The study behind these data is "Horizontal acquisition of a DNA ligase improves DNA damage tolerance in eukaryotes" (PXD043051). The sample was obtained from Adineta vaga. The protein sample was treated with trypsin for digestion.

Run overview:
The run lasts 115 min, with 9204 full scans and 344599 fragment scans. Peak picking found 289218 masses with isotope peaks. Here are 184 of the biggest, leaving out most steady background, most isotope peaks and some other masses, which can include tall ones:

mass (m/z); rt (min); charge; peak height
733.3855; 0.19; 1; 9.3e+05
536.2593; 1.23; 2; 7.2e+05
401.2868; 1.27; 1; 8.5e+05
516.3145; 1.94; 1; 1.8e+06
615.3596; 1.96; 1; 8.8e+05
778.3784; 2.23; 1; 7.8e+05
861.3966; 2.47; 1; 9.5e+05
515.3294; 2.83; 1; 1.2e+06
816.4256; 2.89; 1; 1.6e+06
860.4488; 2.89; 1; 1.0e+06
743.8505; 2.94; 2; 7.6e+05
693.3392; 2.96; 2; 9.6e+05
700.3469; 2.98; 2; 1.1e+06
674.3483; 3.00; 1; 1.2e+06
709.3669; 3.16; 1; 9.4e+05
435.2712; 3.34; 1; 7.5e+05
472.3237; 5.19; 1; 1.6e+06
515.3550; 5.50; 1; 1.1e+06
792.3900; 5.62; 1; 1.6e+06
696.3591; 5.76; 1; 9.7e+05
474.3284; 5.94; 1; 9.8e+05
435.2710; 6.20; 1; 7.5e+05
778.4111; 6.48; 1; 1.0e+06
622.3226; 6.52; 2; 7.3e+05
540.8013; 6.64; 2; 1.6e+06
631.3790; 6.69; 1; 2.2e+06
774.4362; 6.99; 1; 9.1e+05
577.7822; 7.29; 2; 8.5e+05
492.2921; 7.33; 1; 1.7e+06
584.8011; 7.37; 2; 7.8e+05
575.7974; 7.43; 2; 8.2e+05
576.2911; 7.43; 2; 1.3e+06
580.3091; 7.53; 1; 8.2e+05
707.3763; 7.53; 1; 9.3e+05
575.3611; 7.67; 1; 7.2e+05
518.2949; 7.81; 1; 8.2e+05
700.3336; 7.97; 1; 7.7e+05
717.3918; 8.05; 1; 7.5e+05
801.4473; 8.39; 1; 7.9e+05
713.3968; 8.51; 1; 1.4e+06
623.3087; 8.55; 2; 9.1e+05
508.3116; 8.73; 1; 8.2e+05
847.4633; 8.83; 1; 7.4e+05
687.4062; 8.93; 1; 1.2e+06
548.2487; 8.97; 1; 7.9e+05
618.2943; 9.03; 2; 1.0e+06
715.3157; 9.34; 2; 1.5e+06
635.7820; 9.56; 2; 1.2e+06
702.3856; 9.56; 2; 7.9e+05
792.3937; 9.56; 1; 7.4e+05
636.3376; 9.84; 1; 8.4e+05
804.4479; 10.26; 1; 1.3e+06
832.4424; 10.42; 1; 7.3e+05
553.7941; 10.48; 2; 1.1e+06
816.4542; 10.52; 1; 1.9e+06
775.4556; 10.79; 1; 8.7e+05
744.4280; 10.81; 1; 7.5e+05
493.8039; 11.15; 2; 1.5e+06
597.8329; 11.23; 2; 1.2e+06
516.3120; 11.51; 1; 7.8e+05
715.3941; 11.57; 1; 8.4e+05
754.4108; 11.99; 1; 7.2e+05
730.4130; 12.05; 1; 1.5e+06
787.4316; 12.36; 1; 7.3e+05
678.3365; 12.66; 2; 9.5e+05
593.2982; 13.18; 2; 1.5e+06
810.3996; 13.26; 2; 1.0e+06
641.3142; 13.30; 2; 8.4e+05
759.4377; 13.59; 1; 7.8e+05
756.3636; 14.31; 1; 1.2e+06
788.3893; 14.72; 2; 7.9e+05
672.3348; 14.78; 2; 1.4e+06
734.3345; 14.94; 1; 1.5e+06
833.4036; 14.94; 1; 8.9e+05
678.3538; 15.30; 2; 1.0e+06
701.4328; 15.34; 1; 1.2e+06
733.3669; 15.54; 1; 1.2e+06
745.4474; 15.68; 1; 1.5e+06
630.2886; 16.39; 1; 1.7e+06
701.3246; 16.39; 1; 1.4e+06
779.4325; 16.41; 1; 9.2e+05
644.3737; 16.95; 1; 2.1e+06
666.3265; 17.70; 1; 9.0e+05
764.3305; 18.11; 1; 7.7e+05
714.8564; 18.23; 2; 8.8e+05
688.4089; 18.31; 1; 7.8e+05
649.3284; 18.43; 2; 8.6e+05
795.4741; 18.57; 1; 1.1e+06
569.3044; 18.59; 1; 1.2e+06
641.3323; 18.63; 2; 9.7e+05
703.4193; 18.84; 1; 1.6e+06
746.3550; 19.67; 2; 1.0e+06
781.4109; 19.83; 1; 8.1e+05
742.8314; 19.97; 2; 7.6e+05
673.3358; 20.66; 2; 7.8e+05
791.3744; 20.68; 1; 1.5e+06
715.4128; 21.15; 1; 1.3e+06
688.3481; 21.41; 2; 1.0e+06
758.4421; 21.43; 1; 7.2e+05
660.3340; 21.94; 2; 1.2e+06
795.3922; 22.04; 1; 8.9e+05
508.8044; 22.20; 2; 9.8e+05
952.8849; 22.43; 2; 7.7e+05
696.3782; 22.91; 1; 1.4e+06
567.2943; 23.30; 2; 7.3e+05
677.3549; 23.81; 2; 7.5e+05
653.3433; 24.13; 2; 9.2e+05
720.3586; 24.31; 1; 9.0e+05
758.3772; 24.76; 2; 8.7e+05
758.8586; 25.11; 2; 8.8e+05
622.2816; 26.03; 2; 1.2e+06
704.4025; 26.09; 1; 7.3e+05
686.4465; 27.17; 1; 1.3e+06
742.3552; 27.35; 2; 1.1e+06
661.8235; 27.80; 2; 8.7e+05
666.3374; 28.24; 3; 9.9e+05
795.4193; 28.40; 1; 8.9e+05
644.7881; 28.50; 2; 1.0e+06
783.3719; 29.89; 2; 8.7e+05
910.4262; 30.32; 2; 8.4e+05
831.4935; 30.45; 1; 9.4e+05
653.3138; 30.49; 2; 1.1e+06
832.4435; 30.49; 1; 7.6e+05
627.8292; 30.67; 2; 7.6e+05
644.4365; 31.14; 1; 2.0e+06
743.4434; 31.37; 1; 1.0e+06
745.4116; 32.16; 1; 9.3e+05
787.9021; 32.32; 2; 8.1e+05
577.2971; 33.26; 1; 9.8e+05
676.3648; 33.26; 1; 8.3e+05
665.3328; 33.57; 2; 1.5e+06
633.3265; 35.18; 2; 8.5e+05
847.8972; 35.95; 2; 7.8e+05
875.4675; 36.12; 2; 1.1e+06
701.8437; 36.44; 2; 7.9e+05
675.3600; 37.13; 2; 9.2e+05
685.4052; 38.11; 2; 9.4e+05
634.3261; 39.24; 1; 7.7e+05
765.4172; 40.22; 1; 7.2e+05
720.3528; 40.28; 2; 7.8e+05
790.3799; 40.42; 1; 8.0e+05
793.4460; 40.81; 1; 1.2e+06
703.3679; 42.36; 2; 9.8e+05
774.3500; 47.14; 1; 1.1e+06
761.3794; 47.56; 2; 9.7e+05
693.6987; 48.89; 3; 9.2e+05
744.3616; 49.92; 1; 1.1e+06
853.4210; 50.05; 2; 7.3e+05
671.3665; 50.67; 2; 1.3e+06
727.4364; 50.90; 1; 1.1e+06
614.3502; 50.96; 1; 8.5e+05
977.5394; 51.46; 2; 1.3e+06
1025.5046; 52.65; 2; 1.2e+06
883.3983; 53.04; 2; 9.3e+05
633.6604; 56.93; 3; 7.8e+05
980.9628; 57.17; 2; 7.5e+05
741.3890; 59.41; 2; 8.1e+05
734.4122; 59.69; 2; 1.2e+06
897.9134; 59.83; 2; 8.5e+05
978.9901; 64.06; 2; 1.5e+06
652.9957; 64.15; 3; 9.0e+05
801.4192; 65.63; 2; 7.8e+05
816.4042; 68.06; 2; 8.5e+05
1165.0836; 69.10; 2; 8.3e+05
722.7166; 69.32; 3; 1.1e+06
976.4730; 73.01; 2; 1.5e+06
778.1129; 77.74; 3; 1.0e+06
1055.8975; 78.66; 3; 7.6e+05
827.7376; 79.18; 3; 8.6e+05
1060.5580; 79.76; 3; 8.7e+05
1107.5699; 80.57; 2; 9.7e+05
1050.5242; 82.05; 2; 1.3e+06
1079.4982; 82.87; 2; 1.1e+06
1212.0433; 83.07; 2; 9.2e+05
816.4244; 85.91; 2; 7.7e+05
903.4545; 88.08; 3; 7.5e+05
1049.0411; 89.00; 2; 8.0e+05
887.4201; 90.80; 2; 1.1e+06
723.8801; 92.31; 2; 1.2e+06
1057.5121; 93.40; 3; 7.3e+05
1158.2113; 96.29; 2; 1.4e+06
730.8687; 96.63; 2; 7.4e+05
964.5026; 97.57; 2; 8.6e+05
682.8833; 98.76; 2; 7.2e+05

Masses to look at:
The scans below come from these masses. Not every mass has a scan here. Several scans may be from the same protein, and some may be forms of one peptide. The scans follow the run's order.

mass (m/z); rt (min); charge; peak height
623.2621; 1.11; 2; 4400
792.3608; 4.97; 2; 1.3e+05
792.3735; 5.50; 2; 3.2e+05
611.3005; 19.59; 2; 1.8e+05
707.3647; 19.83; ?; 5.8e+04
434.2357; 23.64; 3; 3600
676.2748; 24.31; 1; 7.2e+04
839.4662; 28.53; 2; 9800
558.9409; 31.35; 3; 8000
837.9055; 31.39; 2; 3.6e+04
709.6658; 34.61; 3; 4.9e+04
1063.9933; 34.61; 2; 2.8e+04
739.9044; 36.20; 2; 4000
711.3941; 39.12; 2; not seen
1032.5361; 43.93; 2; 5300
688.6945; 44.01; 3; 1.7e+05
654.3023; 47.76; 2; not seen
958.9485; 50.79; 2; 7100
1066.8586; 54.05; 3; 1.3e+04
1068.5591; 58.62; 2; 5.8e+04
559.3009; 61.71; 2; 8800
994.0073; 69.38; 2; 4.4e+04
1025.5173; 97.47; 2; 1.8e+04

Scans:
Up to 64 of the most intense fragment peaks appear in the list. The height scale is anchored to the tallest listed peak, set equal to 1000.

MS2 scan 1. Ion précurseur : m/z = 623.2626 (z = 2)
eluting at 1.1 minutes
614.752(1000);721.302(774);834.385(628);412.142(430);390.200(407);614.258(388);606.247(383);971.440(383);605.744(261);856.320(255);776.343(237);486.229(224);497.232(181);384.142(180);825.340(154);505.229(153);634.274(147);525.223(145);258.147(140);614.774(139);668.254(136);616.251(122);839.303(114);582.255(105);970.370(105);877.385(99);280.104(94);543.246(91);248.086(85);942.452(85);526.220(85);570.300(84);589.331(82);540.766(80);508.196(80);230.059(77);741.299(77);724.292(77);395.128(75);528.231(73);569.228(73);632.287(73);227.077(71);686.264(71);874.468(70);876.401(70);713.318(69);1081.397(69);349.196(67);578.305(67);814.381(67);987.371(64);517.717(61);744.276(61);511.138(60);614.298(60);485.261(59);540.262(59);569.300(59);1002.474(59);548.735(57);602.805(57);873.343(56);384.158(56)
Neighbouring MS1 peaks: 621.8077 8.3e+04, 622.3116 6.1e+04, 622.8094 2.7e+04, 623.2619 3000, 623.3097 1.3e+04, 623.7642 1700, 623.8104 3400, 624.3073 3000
Putative peptide: C[Carbamidomethyl]NHLSEDNEK
Confidence: 99%
Competing matches: none close
Source protein: FIP-RBD domain-containing protein (EDS130_LOCUS27924, A0A815A1X7, Adineta ricciae)
Fragment annotation:
y3+: 390.20
y4+: 505.23
y5+: 634.27
y6+: 721.30
y7+: 834.39
y8+: 971.44
y8++: 486.23
y9++: 543.25
b3+: 412.14
b4+: 525.22
b6+: 741.30
b7+: 856.32
b8+: 970.37
y2-H2O+: 258.15
y5-H2O+: 616.25
b4-NH3+: 508.20
b7-NH3+: 839.30
b9-H2O+: 1081.40
a3+: 384.14
a4+: 497.23
parent-H2O++: 614.26
parent-NH3++: 614.75

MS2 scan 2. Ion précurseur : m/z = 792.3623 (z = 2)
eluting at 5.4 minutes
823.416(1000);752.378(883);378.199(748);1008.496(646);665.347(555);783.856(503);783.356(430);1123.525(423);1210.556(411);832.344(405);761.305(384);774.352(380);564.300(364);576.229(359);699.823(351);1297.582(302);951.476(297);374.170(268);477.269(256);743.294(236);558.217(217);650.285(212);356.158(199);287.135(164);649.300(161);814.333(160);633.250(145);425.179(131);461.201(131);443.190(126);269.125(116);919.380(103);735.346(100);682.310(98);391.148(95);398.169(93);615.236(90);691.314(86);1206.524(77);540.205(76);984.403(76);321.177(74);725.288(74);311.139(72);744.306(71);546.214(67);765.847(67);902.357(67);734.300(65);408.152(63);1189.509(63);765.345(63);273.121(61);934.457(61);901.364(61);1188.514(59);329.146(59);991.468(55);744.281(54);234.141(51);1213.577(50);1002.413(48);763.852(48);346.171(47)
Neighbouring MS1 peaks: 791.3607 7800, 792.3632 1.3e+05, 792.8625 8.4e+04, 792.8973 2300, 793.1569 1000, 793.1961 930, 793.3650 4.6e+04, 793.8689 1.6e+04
Putative peptide: no confident match

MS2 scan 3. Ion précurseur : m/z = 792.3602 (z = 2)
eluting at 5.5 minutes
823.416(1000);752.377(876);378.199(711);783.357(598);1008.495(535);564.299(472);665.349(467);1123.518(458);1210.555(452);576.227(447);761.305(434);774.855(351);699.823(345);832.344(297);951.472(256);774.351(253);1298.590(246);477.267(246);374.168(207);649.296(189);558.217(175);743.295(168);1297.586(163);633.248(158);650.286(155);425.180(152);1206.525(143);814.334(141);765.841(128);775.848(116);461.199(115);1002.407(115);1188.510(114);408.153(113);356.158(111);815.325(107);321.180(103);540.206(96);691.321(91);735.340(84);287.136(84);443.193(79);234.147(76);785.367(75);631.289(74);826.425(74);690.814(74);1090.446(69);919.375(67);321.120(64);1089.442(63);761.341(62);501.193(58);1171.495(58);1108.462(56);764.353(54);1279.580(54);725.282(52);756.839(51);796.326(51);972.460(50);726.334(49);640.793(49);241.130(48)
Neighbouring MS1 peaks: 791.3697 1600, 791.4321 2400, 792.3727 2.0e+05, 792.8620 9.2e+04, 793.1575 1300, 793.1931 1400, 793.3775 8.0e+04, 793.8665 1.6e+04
Putative peptide: no reliable match

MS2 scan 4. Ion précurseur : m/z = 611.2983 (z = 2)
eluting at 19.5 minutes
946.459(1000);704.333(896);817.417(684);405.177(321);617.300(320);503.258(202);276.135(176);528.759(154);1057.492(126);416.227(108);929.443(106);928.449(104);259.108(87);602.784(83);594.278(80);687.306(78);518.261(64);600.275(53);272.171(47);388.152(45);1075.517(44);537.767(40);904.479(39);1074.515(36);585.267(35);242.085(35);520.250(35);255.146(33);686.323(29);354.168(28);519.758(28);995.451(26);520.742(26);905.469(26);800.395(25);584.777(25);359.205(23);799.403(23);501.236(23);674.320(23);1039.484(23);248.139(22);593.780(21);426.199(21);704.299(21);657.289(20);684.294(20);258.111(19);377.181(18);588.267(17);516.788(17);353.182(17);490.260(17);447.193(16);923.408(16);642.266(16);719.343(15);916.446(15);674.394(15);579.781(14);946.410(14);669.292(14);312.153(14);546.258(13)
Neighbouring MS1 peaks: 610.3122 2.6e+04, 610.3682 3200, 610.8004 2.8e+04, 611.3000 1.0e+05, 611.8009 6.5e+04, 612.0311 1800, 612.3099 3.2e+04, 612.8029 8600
Putative peptide: MSVSISNQNNK
Confidence: 75%
Competing matches: none close
Source protein: F-box domain-containing protein (BJG266_LOCUS20699, A0A814NDF4, Adineta steineri), if the peptide is right
Fragment annotation:
y4+: 503.26
y5+: 617.30
y6+: 704.33
y7+: 817.42
b4+: 405.18
b5+: 518.26
b7+: 719.34
y5-NH3+: 600.28
y6-H2O+: 686.32
y6-NH3+: 687.31
y7-H2O+: 799.40
y7-NH3+: 800.40
parent-NH3++: 602.78

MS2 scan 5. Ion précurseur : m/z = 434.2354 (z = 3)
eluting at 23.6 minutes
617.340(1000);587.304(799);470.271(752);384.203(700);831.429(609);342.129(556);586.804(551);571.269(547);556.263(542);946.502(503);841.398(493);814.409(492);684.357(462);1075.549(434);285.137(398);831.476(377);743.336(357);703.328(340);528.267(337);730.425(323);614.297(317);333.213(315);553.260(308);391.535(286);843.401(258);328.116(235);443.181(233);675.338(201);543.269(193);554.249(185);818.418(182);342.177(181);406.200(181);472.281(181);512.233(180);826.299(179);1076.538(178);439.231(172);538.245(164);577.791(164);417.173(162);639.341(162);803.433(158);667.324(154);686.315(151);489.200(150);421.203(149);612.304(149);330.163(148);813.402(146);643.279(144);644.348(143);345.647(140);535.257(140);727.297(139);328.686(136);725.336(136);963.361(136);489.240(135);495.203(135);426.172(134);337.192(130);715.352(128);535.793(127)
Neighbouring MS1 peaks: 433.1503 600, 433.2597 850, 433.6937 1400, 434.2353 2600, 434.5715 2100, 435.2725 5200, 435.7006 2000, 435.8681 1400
Putative peptide: KPEDTLFHVSK
Confidence: 99%
Competing matches: none close
Source protein: Uncharacterized protein (EDS130_LOCUS29597, A0A815CCF2, Adineta ricciae)
Fragment annotation:
y3+: 333.21
y4+: 470.27
y5+: 617.34
y6+: 730.43
y7+: 831.48
y8+: 946.50
y9+: 1075.55
y10++: 586.80
y10+++: 391.54
b5+: 571.27
b6+: 684.36
b7+: 831.43
b10++: 577.79
b3-H2O+: 337.19
b5-H2O+: 553.26
b5-NH3+: 554.25
b6-NH3+: 667.32
b7-H2O+: 813.40
b7-NH3+: 814.41
a7+: 803.43
internal-FH: 285.14
internal-DTL: 330.16
internal-PED: 342.13
internal-FHV: 384.20
internal-PEDT: 443.18
internal-PEDTL: 556.26
internal-PEDTLF: 703.33
y10++ 13C: 587.30

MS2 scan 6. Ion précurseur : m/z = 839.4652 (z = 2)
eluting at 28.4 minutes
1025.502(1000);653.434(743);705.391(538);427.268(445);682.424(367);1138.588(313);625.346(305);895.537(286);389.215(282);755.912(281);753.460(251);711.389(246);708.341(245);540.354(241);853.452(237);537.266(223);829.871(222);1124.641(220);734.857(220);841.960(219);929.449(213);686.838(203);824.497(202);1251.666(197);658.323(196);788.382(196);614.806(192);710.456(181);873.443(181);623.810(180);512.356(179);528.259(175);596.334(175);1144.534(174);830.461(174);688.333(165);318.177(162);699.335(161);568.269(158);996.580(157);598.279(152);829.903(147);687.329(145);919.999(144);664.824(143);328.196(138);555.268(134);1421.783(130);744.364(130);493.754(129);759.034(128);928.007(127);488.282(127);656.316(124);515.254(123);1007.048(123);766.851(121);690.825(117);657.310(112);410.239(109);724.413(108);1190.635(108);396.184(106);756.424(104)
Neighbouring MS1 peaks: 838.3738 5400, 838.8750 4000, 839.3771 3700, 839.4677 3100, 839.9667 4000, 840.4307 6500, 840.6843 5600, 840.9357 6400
Putative peptide: AK[Carbamidomethyl]AVLIGDEVHVAGNK
Confidence: 55%
Competing matches: [Carbamidomethyl]-AKAVLIGDEVHVAGNK, probability 20%
Source protein: Superoxide dismutase [Cu-Zn] (OXD698_LOCUS3272, A0A818JKV8, Adineta steineri), if the peptide is right
Fragment annotation under the best match:
y3+: 318.18
y4+: 389.22
y5+: 488.28
y6+: 625.35
y7+: 724.41
y8+: 853.45
y10+: 1025.50
y11+: 1138.59
y12+: 1251.67
y14+: 1421.78
y14++: 711.39
b3+: 328.20
b4+: 427.27
b5+: 540.35
b6+: 653.43
b7+: 710.46
b11+: 1190.64
b4-NH3+: 410.24
a5+: 512.36
parent-H2O++: 830.46

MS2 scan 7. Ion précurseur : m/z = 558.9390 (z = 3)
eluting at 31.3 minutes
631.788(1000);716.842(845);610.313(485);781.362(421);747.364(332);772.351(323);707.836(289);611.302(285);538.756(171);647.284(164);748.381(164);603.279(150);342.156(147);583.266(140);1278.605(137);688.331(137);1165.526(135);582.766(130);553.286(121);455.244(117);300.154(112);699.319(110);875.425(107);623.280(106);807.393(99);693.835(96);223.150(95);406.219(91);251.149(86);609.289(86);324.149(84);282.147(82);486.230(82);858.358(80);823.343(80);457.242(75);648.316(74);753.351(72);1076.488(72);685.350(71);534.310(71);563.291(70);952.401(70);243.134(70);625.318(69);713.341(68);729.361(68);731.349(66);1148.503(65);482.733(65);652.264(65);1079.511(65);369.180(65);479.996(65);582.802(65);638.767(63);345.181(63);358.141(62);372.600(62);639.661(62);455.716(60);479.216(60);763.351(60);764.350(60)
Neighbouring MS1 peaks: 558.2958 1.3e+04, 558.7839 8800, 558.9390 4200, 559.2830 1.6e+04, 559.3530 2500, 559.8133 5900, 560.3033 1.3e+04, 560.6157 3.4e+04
Putative peptide: IEGLGENSQHGFHIH
Confidence: 99%
Competing matches: none close
Source protein: a variant or close relative of Superoxide dismutase [Cu-Zn] (OXD698_LOCUS3272, A0A818JKV8, Adineta steineri)
Fragment annotation:
y3+: 406.22
y4+: 553.29
y5+: 610.31
y6+: 747.36
y7+: 875.43
y9+: 1076.49
y9++: 538.76
y10++: 603.28
y11++: 631.79
y12++: 688.33
y13++: 716.84
y14++: 781.36
b2+: 243.13
b3+: 300.15
b7+: 713.34
y2-H2O+: 251.15
y11-NH3++: 623.28
y13-H2O++: 707.84
y14-H2O++: 772.35
b3-H2O+: 282.15
a7+: 685.35
internal-HGF: 342.16
internal-GFHI: 455.24
internal-HGFH: 479.22

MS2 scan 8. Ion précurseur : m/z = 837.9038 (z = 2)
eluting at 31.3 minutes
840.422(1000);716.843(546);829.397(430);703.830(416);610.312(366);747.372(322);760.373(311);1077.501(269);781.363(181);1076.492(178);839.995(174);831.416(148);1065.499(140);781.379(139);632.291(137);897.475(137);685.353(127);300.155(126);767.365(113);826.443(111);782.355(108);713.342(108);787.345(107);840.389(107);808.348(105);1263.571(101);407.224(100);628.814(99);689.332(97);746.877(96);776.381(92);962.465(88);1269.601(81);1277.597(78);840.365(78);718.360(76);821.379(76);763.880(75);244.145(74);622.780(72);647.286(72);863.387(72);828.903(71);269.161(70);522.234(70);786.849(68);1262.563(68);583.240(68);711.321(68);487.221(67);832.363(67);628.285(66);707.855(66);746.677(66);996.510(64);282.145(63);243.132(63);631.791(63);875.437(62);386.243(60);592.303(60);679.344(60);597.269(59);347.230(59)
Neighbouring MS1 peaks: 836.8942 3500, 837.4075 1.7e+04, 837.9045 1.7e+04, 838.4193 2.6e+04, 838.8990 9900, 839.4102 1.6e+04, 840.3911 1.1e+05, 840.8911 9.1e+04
Same neutral mass as scan 7, at another charge and at about the same time. Shared peaks include that scan's b7+, y5+, y6+, y7+, y9+, y11++, y13++ and y14++.
Putative peptide: IEGLGENSQHGFHIH
Confidence: 99%
Competing matches: none close
Source protein: a variant or close relative of Superoxide dismutase [Cu-Zn] (OXD698_LOCUS3272, A0A818JKV8, Adineta steineri)
Fragment annotation:
y2+: 269.16
y5+: 610.31
y6+: 747.37
y7+: 875.44
y8+: 962.47
y9+: 1076.49
y11+: 1262.56
y11++: 631.79
y13++: 716.84
y14++: 781.36
b2+: 243.13
b3+: 300.16
b7+: 713.34
b10+: 1065.50
b12+: 1269.60
b13++: 703.83
b14++: 760.37
y11-H2O++: 622.78
b3-H2O+: 282.15
a7+: 685.35
parent-H2O++: 828.90
parent-NH3++: 829.40
y11+ 13C: 1263.57

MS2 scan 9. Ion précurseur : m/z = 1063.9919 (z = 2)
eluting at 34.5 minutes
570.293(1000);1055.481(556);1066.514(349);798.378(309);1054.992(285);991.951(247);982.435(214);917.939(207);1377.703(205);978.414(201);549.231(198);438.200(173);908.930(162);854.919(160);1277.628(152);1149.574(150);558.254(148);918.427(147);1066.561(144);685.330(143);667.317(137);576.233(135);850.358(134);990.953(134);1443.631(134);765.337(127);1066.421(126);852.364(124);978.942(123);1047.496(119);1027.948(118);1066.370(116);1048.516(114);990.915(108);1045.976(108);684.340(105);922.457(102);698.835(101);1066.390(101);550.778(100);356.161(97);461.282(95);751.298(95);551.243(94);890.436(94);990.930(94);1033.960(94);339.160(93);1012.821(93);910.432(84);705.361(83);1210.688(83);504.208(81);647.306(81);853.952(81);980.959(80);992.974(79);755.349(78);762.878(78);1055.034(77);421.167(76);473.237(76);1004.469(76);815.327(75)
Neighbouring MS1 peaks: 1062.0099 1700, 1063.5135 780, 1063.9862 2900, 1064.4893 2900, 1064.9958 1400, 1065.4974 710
Putative peptide: YEQQSDVQTHINNPYYK
Confidence: 99%
Competing matches: none close
Source protein: ABM domain-containing protein (KXQ929_LOCUS34643, A0A819V3V7, Adineta steineri)
Fragment annotation:
y3+: 473.24
y4+: 570.29
y5+: 684.34
y6+: 798.38
y8+: 1048.52
y9+: 1149.57
y10+: 1277.63
y15++: 917.94
b3+: 421.17
b4+: 549.23
b6+: 751.30
b7+: 850.36
b8+: 978.41
b12+: 1443.63
b16++: 990.93
y5-NH3+: 667.32
y15-H2O++: 908.93
b16-NH3++: 982.44
parent-H2O++: 1054.99
parent-NH3++: 1055.48

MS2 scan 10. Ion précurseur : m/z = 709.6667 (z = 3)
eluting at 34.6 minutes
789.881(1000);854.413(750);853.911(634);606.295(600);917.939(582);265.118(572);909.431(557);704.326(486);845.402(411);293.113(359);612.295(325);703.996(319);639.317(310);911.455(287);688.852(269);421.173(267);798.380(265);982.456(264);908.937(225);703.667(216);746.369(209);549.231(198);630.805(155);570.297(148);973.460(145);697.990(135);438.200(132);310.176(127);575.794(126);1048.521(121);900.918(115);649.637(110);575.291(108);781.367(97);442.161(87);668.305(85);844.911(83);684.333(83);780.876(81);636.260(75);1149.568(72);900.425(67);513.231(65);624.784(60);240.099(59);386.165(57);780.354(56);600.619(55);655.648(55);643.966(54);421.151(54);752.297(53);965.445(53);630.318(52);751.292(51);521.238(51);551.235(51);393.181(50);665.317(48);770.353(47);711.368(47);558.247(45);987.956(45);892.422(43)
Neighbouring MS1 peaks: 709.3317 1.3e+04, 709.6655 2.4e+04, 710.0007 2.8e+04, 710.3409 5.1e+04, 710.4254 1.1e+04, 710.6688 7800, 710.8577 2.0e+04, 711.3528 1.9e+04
Same neutral mass as scan 9, at another charge and at about the same time. Recurring here: that scan's b4+, b6+, y4+, y5+, y6+, y8+, y9+ and y15++.
Putative peptide: YEQQSDVQTHINNPYYK
Confidence: 99%
Competing matches: none close
Source protein: ABM domain-containing protein (KXQ929_LOCUS34643, A0A819V3V7, Adineta steineri)
Fragment annotation:
y2+: 310.18
y4+: 570.30
y5+: 684.33
y6+: 798.38
y7+: 911.46
y8+: 1048.52
y9+: 1149.57
y9++: 575.29
y10++: 639.32
y11++: 688.85
y12++: 746.37
y13++: 789.88
y14++: 853.91
y15++: 917.94
y15+++: 612.30
y16++: 982.46
b2+: 293.11
b3+: 421.17
b4+: 549.23
b5+: 636.26
b6+: 751.29
b11++: 665.32
y10-H2O++: 630.32
y10-NH3++: 630.81
y13-H2O++: 780.88
y14-H2O++: 844.91
y14-NH3++: 845.40
y15-H2O++: 908.94
y15-NH3++: 909.43
y16-H2O++: 973.46
b13-H2O++: 770.35
a2+: 265.12
a3+: 393.18
a4+: 521.24
parent-H2O+++: 703.67
parent-NH3+++: 704.00
internal-EQQ: 386.17
y9++ 13C: 575.79
parent-NH3+++ 13C: 704.33
y14++ 13C: 854.41

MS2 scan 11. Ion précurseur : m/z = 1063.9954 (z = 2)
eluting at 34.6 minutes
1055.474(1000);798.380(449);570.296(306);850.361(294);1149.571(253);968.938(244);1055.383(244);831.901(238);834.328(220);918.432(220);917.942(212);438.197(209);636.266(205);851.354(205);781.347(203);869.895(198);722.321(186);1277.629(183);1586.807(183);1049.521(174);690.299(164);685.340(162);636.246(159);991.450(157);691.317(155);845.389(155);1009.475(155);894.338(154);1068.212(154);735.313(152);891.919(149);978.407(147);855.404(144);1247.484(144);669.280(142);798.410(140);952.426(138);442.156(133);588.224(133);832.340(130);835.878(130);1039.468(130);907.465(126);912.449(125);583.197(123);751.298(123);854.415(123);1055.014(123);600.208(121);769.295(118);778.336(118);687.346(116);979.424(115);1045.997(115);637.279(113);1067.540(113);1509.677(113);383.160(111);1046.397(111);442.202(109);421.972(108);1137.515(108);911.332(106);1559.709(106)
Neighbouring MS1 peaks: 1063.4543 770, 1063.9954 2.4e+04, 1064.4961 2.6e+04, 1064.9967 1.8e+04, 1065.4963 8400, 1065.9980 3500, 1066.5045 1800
Same neutral mass as scan 10, in a different charge state and at about the same time. The peaks in common include that scan's b5+, b6+, y4+, y6+, y9+ and y15++.
Putative peptide: YEQQSDVQTHINNPYYK
Confidence: 99%
Competing matches: none close
Source protein: ABM domain-containing protein (KXQ929_LOCUS34643, A0A819V3V7, Adineta steineri)
Fragment annotation:
y4+: 570.30
y6+: 798.38
y9+: 1149.57
y10+: 1277.63
y15++: 917.94
b5+: 636.27
b6+: 751.30
b7+: 850.36
b8+: 978.41
b12++: 722.32
y6-NH3+: 781.35
y14-NH3++: 845.39
b7-H2O+: 832.34
parent-NH3++: 1055.47

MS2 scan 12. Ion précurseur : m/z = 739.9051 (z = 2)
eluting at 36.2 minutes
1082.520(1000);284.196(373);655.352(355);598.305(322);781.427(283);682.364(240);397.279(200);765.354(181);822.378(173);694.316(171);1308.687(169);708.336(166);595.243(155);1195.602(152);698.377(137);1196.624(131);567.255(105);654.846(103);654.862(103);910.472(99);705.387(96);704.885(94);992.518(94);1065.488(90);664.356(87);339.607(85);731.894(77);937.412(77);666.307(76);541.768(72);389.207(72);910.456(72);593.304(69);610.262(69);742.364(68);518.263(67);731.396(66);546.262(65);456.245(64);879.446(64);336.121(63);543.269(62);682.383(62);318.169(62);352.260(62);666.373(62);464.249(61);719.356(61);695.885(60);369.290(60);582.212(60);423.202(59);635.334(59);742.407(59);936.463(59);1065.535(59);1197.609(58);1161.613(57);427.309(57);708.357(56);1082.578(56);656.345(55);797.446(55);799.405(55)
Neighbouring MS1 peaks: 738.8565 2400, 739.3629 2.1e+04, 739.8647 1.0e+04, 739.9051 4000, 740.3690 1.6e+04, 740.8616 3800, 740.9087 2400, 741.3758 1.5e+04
Putative peptide: AVLIGDEVH[Carbamidomethyl]VAGNK
Confidence: 70%
Competing matches: none close
Source protein: Superoxide dismutase [Cu-Zn] (OXD698_LOCUS3272, A0A818JKV8, Adineta steineri), if the peptide is right
Fragment annotation:
y4+: 389.21
y6+: 682.36
y7+: 781.43
y8+: 910.47
y10+: 1082.52
y10++: 541.77
y11+: 1195.60
y11++: 598.31
y12+: 1308.69
y12++: 654.85
b3+: 284.20
b4+: 397.28
b7+: 698.38
b8+: 797.45
b11+: 1161.61
y10-NH3+: 1065.49
parent-NH3++: 731.40
parent-NH3++ 13C: 731.89

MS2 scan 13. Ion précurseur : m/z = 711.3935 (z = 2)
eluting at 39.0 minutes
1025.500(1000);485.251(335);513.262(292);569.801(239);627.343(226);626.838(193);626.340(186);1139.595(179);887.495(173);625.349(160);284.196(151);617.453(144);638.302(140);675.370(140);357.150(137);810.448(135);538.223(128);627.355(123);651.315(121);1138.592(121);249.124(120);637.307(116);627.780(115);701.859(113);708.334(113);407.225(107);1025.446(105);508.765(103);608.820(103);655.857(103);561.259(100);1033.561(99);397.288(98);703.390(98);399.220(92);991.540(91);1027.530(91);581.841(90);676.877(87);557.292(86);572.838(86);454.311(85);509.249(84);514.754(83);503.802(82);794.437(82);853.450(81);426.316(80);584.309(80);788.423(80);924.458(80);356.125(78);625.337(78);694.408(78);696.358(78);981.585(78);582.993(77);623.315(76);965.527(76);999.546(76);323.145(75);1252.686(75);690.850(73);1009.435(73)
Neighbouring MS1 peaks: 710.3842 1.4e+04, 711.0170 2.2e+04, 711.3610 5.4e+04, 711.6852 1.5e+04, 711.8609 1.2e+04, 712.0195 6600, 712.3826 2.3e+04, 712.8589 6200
Putative peptide: AVLIGDEVHVAGNK
Confidence: 99%
Competing matches: none close
Source protein: Superoxide dismutase [Cu-Zn] (OXD698_LOCUS3272, A0A818JKV8, Adineta steineri)
Fragment annotation:
y6+: 625.34
y8+: 853.45
y10+: 1025.50
y10++: 513.26
y11+: 1138.59
y11++: 569.80
y12++: 626.34
b3+: 284.20
b4+: 397.29
b5+: 454.31
b10+: 1033.56
y12++ 13C: 626.84
y12++ 13C2: 627.34

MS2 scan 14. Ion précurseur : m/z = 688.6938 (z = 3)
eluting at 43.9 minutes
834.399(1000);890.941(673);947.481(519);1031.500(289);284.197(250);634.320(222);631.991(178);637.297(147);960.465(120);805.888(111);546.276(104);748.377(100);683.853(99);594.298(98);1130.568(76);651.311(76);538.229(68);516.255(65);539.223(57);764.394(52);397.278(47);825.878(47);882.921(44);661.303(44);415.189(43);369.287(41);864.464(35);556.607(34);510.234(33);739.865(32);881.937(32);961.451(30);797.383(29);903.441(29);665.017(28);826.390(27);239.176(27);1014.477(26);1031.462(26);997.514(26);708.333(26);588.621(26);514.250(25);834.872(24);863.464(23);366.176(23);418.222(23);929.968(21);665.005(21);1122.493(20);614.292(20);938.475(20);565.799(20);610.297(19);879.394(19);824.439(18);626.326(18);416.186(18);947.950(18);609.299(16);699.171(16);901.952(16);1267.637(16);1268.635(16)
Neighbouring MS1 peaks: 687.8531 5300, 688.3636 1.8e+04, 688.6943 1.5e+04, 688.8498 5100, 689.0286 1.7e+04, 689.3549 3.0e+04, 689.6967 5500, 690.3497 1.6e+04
Against scan 13, the neutral mass is about 642.29 Da heavier. Shared peaks include that scan's b3+ and b4+. Moved by the same mass, divided by the ion's charge: scan 13's y6+ to 1267.64 (y11+ here), y10++ to 834.40 (y15++ here), y11++ to 890.94 (y16++ here), y12++ to 947.48 (y17++ here).
Putative peptide: AVLIGDEVHVAGNKDQWGR
Confidence: 99%
Competing matches: none close
Source protein: Superoxide dismutase [Cu-Zn] (OXD698_LOCUS3272, A0A818JKV8, Adineta steineri)
Fragment annotation:
y3+: 418.22
y4+: 546.28
y5+: 661.30
y7+: 903.44
y8+: 960.47
y9+: 1031.50
y9++: 516.26
y10+: 1130.57
y11+: 1267.64
y11++: 634.32
y12++: 683.85
y13++: 748.38
y14++: 805.89
y15++: 834.40
y16++: 890.94
y16+++: 594.30
y17++: 947.48
y17+++: 631.99
y18+++: 665.02
b3+: 284.20
b4+: 397.28
y9-NH3+: 1014.48
y13-NH3++: 739.87
y14-NH3++: 797.38
y15-NH3++: 825.88
y16-H2O++: 881.94
y17-H2O++: 938.48
a4+: 369.29
internal-EVH: 366.18
y11+ 13C: 1268.64

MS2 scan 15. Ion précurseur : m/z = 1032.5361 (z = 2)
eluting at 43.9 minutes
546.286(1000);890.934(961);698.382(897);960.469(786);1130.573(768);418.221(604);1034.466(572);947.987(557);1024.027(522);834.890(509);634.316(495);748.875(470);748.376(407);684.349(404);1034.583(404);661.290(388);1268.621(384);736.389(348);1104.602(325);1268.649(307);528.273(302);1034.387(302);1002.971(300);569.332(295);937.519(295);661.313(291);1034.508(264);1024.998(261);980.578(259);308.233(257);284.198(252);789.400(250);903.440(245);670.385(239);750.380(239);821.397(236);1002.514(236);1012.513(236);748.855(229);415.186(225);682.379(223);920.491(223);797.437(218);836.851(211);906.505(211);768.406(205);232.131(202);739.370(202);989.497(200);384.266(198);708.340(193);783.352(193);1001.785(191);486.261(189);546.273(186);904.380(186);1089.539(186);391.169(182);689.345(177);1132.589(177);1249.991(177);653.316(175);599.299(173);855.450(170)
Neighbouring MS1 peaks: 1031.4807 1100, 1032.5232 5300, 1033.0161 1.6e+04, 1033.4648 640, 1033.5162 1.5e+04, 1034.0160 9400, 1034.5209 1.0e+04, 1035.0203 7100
Same neutral mass as scan 14, in a different charge state and at about the same time. Recurring here: that scan's y4+, y5+, y7+, y8+, y10+, y11++, y13++ and y16++.
Putative peptide: AVLIGDEVHVAGNKDQWGR
Confidence: 99%
Competing matches: none close
Source protein: Superoxide dismutase [Cu-Zn] (OXD698_LOCUS3272, A0A818JKV8, Adineta steineri)
Fragment annotation:
y3+: 418.22
y4+: 546.27
y5+: 661.31
y6+: 789.40
y7+: 903.44
y8+: 960.47
y10+: 1130.57
y11++: 634.32
y13++: 748.38
y16++: 890.93
b3+: 284.20
b6+: 569.33
b7+: 698.38
b8+: 797.44
b11+: 1104.60
y4-H2O+: 528.27
y13-H2O++: 739.37
parent-NH3++: 1024.03
internal-IGDE: 415.19
y13++ 13C: 748.88

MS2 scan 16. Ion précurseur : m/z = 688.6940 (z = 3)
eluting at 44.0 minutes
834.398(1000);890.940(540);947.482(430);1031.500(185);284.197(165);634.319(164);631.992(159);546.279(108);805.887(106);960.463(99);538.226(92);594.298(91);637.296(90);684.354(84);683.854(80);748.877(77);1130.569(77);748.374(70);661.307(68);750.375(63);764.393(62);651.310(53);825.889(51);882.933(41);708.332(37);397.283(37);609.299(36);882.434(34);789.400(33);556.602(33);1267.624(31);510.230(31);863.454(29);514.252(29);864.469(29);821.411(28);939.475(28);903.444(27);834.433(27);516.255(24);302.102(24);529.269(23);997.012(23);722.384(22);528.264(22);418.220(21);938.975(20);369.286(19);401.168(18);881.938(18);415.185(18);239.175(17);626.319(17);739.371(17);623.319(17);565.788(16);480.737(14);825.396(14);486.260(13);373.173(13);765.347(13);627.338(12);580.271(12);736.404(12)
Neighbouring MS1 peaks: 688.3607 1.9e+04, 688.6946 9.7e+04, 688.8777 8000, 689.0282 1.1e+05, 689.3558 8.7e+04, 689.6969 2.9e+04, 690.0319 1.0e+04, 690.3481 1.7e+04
The same precursor as scan 14 and at about the same time. Shared peaks include scan 14's y12++, y13++, y14++, y15++, y16++, y16+++, y17++ and y17+++.
Putative peptide: AVLIGDEVHVAGNKDQWGR
Confidence: 99%
Competing matches: none close
Source protein: Superoxide dismutase [Cu-Zn] (OXD698_LOCUS3272, A0A818JKV8, Adineta steineri)
Fragment annotation:
y3+: 418.22
y4+: 546.28
y5+: 661.31
y6+: 789.40
y7+: 903.44
y8+: 960.46
y8++: 480.74
y9+: 1031.50
y9++: 516.26
y10+: 1130.57
y10++: 565.79
y11+: 1267.62
y11++: 634.32
y12++: 683.85
y13++: 748.37
y14++: 805.89
y15++: 834.40
y16++: 890.94
y16+++: 594.30
y17++: 947.48
y17+++: 631.99
y18++: 997.01
b3+: 284.20
b4+: 397.28
y4-H2O+: 528.26
y13-H2O++: 739.37
y15-H2O++: 825.40
y15-NH3++: 825.89
y16-H2O++: 881.94
y16-NH3++: 882.43
y17-NH3++: 938.98
a4+: 369.29
internal-GDEV: 401.17
internal-IGDE: 415.19
y12++ 13C: 684.35
y13++ 13C: 748.88
y16-NH3++ 13C: 882.93
y17-NH3++ 13C: 939.48

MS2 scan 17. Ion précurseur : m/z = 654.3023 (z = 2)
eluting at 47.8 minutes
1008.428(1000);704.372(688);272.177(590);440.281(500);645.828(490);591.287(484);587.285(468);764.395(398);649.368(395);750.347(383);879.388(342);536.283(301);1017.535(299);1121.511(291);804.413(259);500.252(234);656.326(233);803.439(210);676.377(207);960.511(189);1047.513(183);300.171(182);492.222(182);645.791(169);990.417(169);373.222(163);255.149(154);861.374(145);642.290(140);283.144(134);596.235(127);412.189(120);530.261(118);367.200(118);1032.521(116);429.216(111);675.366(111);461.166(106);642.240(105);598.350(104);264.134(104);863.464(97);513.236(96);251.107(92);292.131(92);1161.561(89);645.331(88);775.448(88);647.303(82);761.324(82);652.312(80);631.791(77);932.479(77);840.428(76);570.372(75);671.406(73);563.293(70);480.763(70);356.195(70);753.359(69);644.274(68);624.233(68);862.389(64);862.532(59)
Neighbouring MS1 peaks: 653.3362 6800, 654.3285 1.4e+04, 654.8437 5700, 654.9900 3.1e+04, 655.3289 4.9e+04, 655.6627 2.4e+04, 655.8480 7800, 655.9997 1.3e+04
Putative peptide: WIEEYGYYGK
Confidence: 99%
Competing matches: none close
Source protein: NmrA-like family domain-containing protein 1 (BJG266_LOCUS21971, A0A814PZ09, Adineta steineri)
Fragment annotation:
y3+: 367.20
y4+: 530.26
y5+: 587.29
y6+: 750.35
y7+: 879.39
y8+: 1008.43
y9+: 1121.51
b2+: 300.17
b3+: 429.22
y4-NH3+: 513.24
y7-H2O+: 861.37
y8-H2O+: 990.42
a2+: 272.18
parent-NH3++: 645.79

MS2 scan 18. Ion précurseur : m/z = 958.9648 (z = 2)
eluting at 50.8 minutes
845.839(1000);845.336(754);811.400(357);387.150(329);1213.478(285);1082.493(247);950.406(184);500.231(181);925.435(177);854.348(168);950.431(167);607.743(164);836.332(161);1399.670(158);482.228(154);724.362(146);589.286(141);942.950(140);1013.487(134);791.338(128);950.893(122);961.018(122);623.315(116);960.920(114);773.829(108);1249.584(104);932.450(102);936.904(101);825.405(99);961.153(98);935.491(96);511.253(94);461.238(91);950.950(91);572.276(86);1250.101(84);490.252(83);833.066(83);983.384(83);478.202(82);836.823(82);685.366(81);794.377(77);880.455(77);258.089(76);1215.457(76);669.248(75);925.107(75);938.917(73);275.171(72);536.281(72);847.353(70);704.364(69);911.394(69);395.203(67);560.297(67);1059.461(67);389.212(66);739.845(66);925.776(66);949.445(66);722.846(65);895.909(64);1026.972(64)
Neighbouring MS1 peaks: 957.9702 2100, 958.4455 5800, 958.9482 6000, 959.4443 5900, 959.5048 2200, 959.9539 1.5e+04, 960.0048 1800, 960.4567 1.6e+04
Putative peptide: ETSSIASDLTTSTSFNQK
Confidence: 99%
Competing matches: none close
Source protein: Coiled-coil domain-containing protein 132 (OKA104_LOCUS1482, A0A814FPU7, Adineta steineri)
Fragment annotation:
y2+: 275.17
y3+: 389.21
y4+: 536.28
y5+: 623.32
y6+: 724.36
y7+: 811.40
y9+: 1013.49
y13+: 1399.67
b6+: 589.29
b8+: 791.34
b4-H2O+: 387.15
b5-H2O+: 500.23

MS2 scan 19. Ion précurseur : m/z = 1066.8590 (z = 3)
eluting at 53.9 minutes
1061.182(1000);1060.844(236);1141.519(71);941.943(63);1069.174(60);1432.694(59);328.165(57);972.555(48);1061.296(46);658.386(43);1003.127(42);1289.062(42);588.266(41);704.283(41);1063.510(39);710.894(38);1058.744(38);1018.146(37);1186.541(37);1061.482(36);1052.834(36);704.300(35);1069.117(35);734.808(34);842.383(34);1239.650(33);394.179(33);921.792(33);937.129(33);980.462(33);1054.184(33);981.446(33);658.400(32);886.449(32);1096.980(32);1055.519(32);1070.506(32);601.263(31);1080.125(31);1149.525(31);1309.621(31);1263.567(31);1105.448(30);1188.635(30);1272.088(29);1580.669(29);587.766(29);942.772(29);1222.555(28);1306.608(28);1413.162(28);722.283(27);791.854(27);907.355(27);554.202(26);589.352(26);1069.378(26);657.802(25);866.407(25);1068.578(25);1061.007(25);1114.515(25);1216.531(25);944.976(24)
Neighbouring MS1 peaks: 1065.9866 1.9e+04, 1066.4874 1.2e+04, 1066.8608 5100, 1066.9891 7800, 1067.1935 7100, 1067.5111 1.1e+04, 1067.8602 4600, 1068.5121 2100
Putative peptide: QHAGPDDADRHVGD[Methyl]LGNVQTDGSGVVNVNIK
Confidence: 15%
Competing matches: QHAGPDDADRHVGDLGNVQTD[Methyl]GSGVVNVNIK, probability 15%; QHAGPDDADR[Methyl]HVGDLGNVQTDGSGVVNVNIK, probability 5%
Source protein: a variant or close relative of Superoxide dismutase [Cu-Zn] (OXD698_LOCUS3272, A0A818JKV8, Adineta steineri), if the peptide is right
Fragment annotation under the best match:
y24++: 1239.65
b9+: 907.36
b26++: 1306.61
b28++: 1413.16
b14-NH3++: 734.81
parent-H2O+++: 1060.84
parent-NH3+++: 1061.18

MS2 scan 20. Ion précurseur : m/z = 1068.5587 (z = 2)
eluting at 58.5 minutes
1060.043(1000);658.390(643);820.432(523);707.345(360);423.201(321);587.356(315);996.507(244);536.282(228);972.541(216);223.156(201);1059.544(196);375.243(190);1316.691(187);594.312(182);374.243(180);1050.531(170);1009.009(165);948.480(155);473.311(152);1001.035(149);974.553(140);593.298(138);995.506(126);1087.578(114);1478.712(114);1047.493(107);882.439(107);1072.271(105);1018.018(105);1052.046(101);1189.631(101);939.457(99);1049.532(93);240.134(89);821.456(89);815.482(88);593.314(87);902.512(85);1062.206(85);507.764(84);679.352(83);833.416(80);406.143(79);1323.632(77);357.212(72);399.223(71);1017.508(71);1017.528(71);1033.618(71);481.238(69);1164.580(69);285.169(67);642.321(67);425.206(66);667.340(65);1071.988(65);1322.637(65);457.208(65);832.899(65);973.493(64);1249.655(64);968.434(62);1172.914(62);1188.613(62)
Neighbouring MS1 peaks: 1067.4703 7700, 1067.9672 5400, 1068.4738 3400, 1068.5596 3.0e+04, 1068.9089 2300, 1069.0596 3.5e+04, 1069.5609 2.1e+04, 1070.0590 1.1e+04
Putative peptide: unassigned

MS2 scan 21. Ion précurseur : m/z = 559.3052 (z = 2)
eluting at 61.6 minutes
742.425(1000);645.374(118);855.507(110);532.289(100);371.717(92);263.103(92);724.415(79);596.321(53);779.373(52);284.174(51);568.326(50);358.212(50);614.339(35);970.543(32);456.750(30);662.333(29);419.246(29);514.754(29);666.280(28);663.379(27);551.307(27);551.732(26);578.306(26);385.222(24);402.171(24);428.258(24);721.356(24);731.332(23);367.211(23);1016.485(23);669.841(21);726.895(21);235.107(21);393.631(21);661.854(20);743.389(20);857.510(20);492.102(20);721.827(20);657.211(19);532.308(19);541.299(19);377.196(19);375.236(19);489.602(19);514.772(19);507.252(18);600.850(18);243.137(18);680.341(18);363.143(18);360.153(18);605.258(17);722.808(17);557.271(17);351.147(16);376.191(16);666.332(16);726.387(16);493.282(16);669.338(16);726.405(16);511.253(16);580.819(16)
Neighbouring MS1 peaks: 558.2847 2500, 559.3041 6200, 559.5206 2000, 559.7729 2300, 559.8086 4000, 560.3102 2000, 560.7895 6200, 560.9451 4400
Putative peptide: FDIPIFTHK
Confidence: 99%
Competing matches: none close
Source protein: NmrA-like family domain-containing protein 1 (BJG266_LOCUS21971, A0A814PZ09, Adineta steineri)
Fragment annotation:
y2+: 284.17
y3+: 385.22
y4+: 532.29
y5+: 645.37
y6+: 742.43
y6++: 371.72
y7+: 855.51
y7++: 428.26
y8+: 970.54
b2+: 263.10
b3+: 376.19
y3-H2O+: 367.21
y6-H2O+: 724.42
y7-H2O++: 419.25
a2+: 235.11
internal-PIF: 358.21
internal-PIFTH: 596.32

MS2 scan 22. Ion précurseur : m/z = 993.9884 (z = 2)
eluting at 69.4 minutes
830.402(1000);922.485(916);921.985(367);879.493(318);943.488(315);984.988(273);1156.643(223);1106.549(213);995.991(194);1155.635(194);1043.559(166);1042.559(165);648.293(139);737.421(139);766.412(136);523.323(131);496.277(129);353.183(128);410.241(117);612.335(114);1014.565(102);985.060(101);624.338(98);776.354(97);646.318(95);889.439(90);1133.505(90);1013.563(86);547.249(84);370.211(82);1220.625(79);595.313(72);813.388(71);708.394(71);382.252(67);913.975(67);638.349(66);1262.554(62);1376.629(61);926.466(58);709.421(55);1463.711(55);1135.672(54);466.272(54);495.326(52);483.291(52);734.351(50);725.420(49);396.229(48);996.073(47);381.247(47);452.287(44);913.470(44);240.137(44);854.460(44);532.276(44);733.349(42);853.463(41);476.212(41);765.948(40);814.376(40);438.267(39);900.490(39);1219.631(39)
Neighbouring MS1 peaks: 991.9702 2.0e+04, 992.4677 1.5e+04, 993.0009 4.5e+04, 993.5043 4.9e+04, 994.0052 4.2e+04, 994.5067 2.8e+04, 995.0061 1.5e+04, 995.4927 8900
Putative peptide: IPQGWAIC[Carbamidomethyl]DGKNGSPDLR selected as M+3
Confidence: 25%
Competing matches: MNQQHQGRQNGFSAKQK, probability 5%
Source protein: ABM domain-containing protein (KXQ929_LOCUS34643, A0A819V3V7, Adineta steineri), if the peptide is right
Fragment annotation under the best match:
y9+: 943.49
b4+: 396.23
b7+: 766.41
b8+: 926.47
y15-H2O++: 814.38
b14-NH3++: 734.35

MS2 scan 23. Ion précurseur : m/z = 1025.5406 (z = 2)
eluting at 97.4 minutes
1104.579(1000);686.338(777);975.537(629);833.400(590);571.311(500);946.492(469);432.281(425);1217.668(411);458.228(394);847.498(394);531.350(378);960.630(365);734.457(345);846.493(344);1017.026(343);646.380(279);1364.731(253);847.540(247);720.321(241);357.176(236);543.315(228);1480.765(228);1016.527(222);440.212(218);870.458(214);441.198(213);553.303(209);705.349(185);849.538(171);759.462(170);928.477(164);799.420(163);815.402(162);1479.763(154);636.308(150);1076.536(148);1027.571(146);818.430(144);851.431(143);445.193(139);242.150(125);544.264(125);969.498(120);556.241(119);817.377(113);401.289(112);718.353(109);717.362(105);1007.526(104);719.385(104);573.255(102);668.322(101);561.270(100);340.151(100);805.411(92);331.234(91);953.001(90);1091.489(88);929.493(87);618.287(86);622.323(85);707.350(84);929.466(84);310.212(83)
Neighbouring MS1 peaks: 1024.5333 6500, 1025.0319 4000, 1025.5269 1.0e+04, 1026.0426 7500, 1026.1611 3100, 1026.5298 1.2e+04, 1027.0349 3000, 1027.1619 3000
Putative peptide: LQDTLDFIEESIDVTLAK
Confidence: 98%
Competing matches: none close
Source protein: Coiled-coil domain-containing protein 132 (OKA104_LOCUS1482, A0A814FPU7, Adineta steineri)
Fragment annotation:
y3+: 331.23
y4+: 432.28
y5+: 531.35
y6+: 646.38
y7+: 759.46
y8+: 846.49
y9+: 975.54
y10+: 1104.58
y11+: 1217.67
y12+: 1364.73
y13+: 1479.76
b2+: 242.15
b3+: 357.18
b4+: 458.23
b5+: 571.31
b6+: 686.34
b7+: 833.40
b8+: 946.49
b3-NH3+: 340.15
b4-H2O+: 440.21
b4-NH3+: 441.20
b5-H2O+: 553.30
b6-H2O+: 668.32
b7-H2O+: 815.40
b8-H2O+: 928.48
b8-NH3+: 929.47
a5+: 543.32
a7+: 805.41
parent-H2O++: 1016.53
parent-NH3++: 1017.03
internal-DTLD: 445.19
y13+ 13C: 1480.77
Further peaks fit a co-eluting peptide: VFSSASGVEQVLLGLYIIR [z=2] - y3+ 401.29, y6+ 734.46, y7+ 847.54, y8+ 960.63

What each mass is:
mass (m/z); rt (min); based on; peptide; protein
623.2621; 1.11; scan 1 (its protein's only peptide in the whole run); C[Carbamidomethyl]NHLSEDNEK; FIP-RBD domain-containing protein (A0A815A1X7) (rests on one peptide)
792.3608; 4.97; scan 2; unlabelled; -
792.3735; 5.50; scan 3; unlabelled; -
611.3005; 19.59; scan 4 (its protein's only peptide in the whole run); MSVSISNQNNK (uncertain); F-box domain-containing protein (A0A814NDF4), if the peptide is right (rests on one peptide)
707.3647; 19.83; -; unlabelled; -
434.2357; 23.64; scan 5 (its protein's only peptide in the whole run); KPEDTLFHVSK; Uncharacterized protein (A0A815CCF2) (rests on one peptide)
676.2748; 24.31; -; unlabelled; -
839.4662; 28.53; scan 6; AK[Carbamidomethyl]AVLIGDEVHVAGNK (uncertain); Superoxide dismutase [Cu-Zn] (A0A818JKV8), if the peptide is right
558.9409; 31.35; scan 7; IEGLGENSQHGFHIH; a variant or close relative of Superoxide dismutase [Cu-Zn] (A0A818JKV8)
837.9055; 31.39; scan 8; IEGLGENSQHGFHIH; a variant or close relative of Superoxide dismutase [Cu-Zn] (A0A818JKV8)
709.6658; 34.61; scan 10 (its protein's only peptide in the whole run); YEQQSDVQTHINNPYYK; ABM domain-containing protein (A0A819V3V7) (rests on one peptide)
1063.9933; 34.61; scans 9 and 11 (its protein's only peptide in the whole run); YEQQSDVQTHINNPYYK; ABM domain-containing protein (A0A819V3V7) (rests on one peptide)
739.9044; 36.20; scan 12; AVLIGDEVH[Carbamidomethyl]VAGNK (uncertain); Superoxide dismutase [Cu-Zn] (A0A818JKV8), if the peptide is right
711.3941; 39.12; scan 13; AVLIGDEVHVAGNK; Superoxide dismutase [Cu-Zn] (A0A818JKV8)
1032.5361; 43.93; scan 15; AVLIGDEVHVAGNKDQWGR; Superoxide dismutase [Cu-Zn] (A0A818JKV8)
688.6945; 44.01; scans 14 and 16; AVLIGDEVHVAGNKDQWGR; Superoxide dismutase [Cu-Zn] (A0A818JKV8)
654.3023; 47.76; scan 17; WIEEYGYYGK; NmrA-like family domain-containing protein 1 (A0A814PZ09)
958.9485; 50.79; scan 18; ETSSIASDLTTSTSFNQK; Coiled-coil domain-containing protein 132 (A0A814FPU7)
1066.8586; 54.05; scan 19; QHAGPDDADRHVGD[Methyl]LGNVQTDGSGVVNVNIK (only a guess); a variant or close relative of Superoxide dismutase [Cu-Zn] (A0A818JKV8), if the peptide is right
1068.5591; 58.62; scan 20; unlabelled; -
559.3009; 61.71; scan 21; FDIPIFTHK; NmrA-like family domain-containing protein 1 (A0A814PZ09)
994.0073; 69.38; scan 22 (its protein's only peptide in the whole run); IPQGWAIC[Carbamidomethyl]DGKNGSPDLR selected as M+3 (only a guess); ABM domain-containing protein (A0A819V3V7), if the peptide is right (rests on one peptide)
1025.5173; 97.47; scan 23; LQDTLDFIEESIDVTLAK; Coiled-coil domain-containing protein 132 (A0A814FPU7)

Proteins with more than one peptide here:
- Scans 7, 8, 13, 14, 15 and 16: 3 peptides of Superoxide dismutase [Cu-Zn] (OXD698_LOCUS3272, A0A818JKV8, Adineta steineri) or of its close relatives. Scans 6, 12 and 19 may belong here too.
- Scans 17 and 21: 2 peptides of NmrA-like family domain-containing protein 1 (BJG266_LOCUS21971, A0A814PZ09, Adineta steineri). These scans cover residues 128-136 and 272-281 of its 798 residues.
- Scans 18 and 23: 2 peptides of Coiled-coil domain-containing protein 132 (OKA104_LOCUS1482, A0A814FPU7, Adineta steineri). These scans cover residues 200-217 and 453-470 of its 917 residues.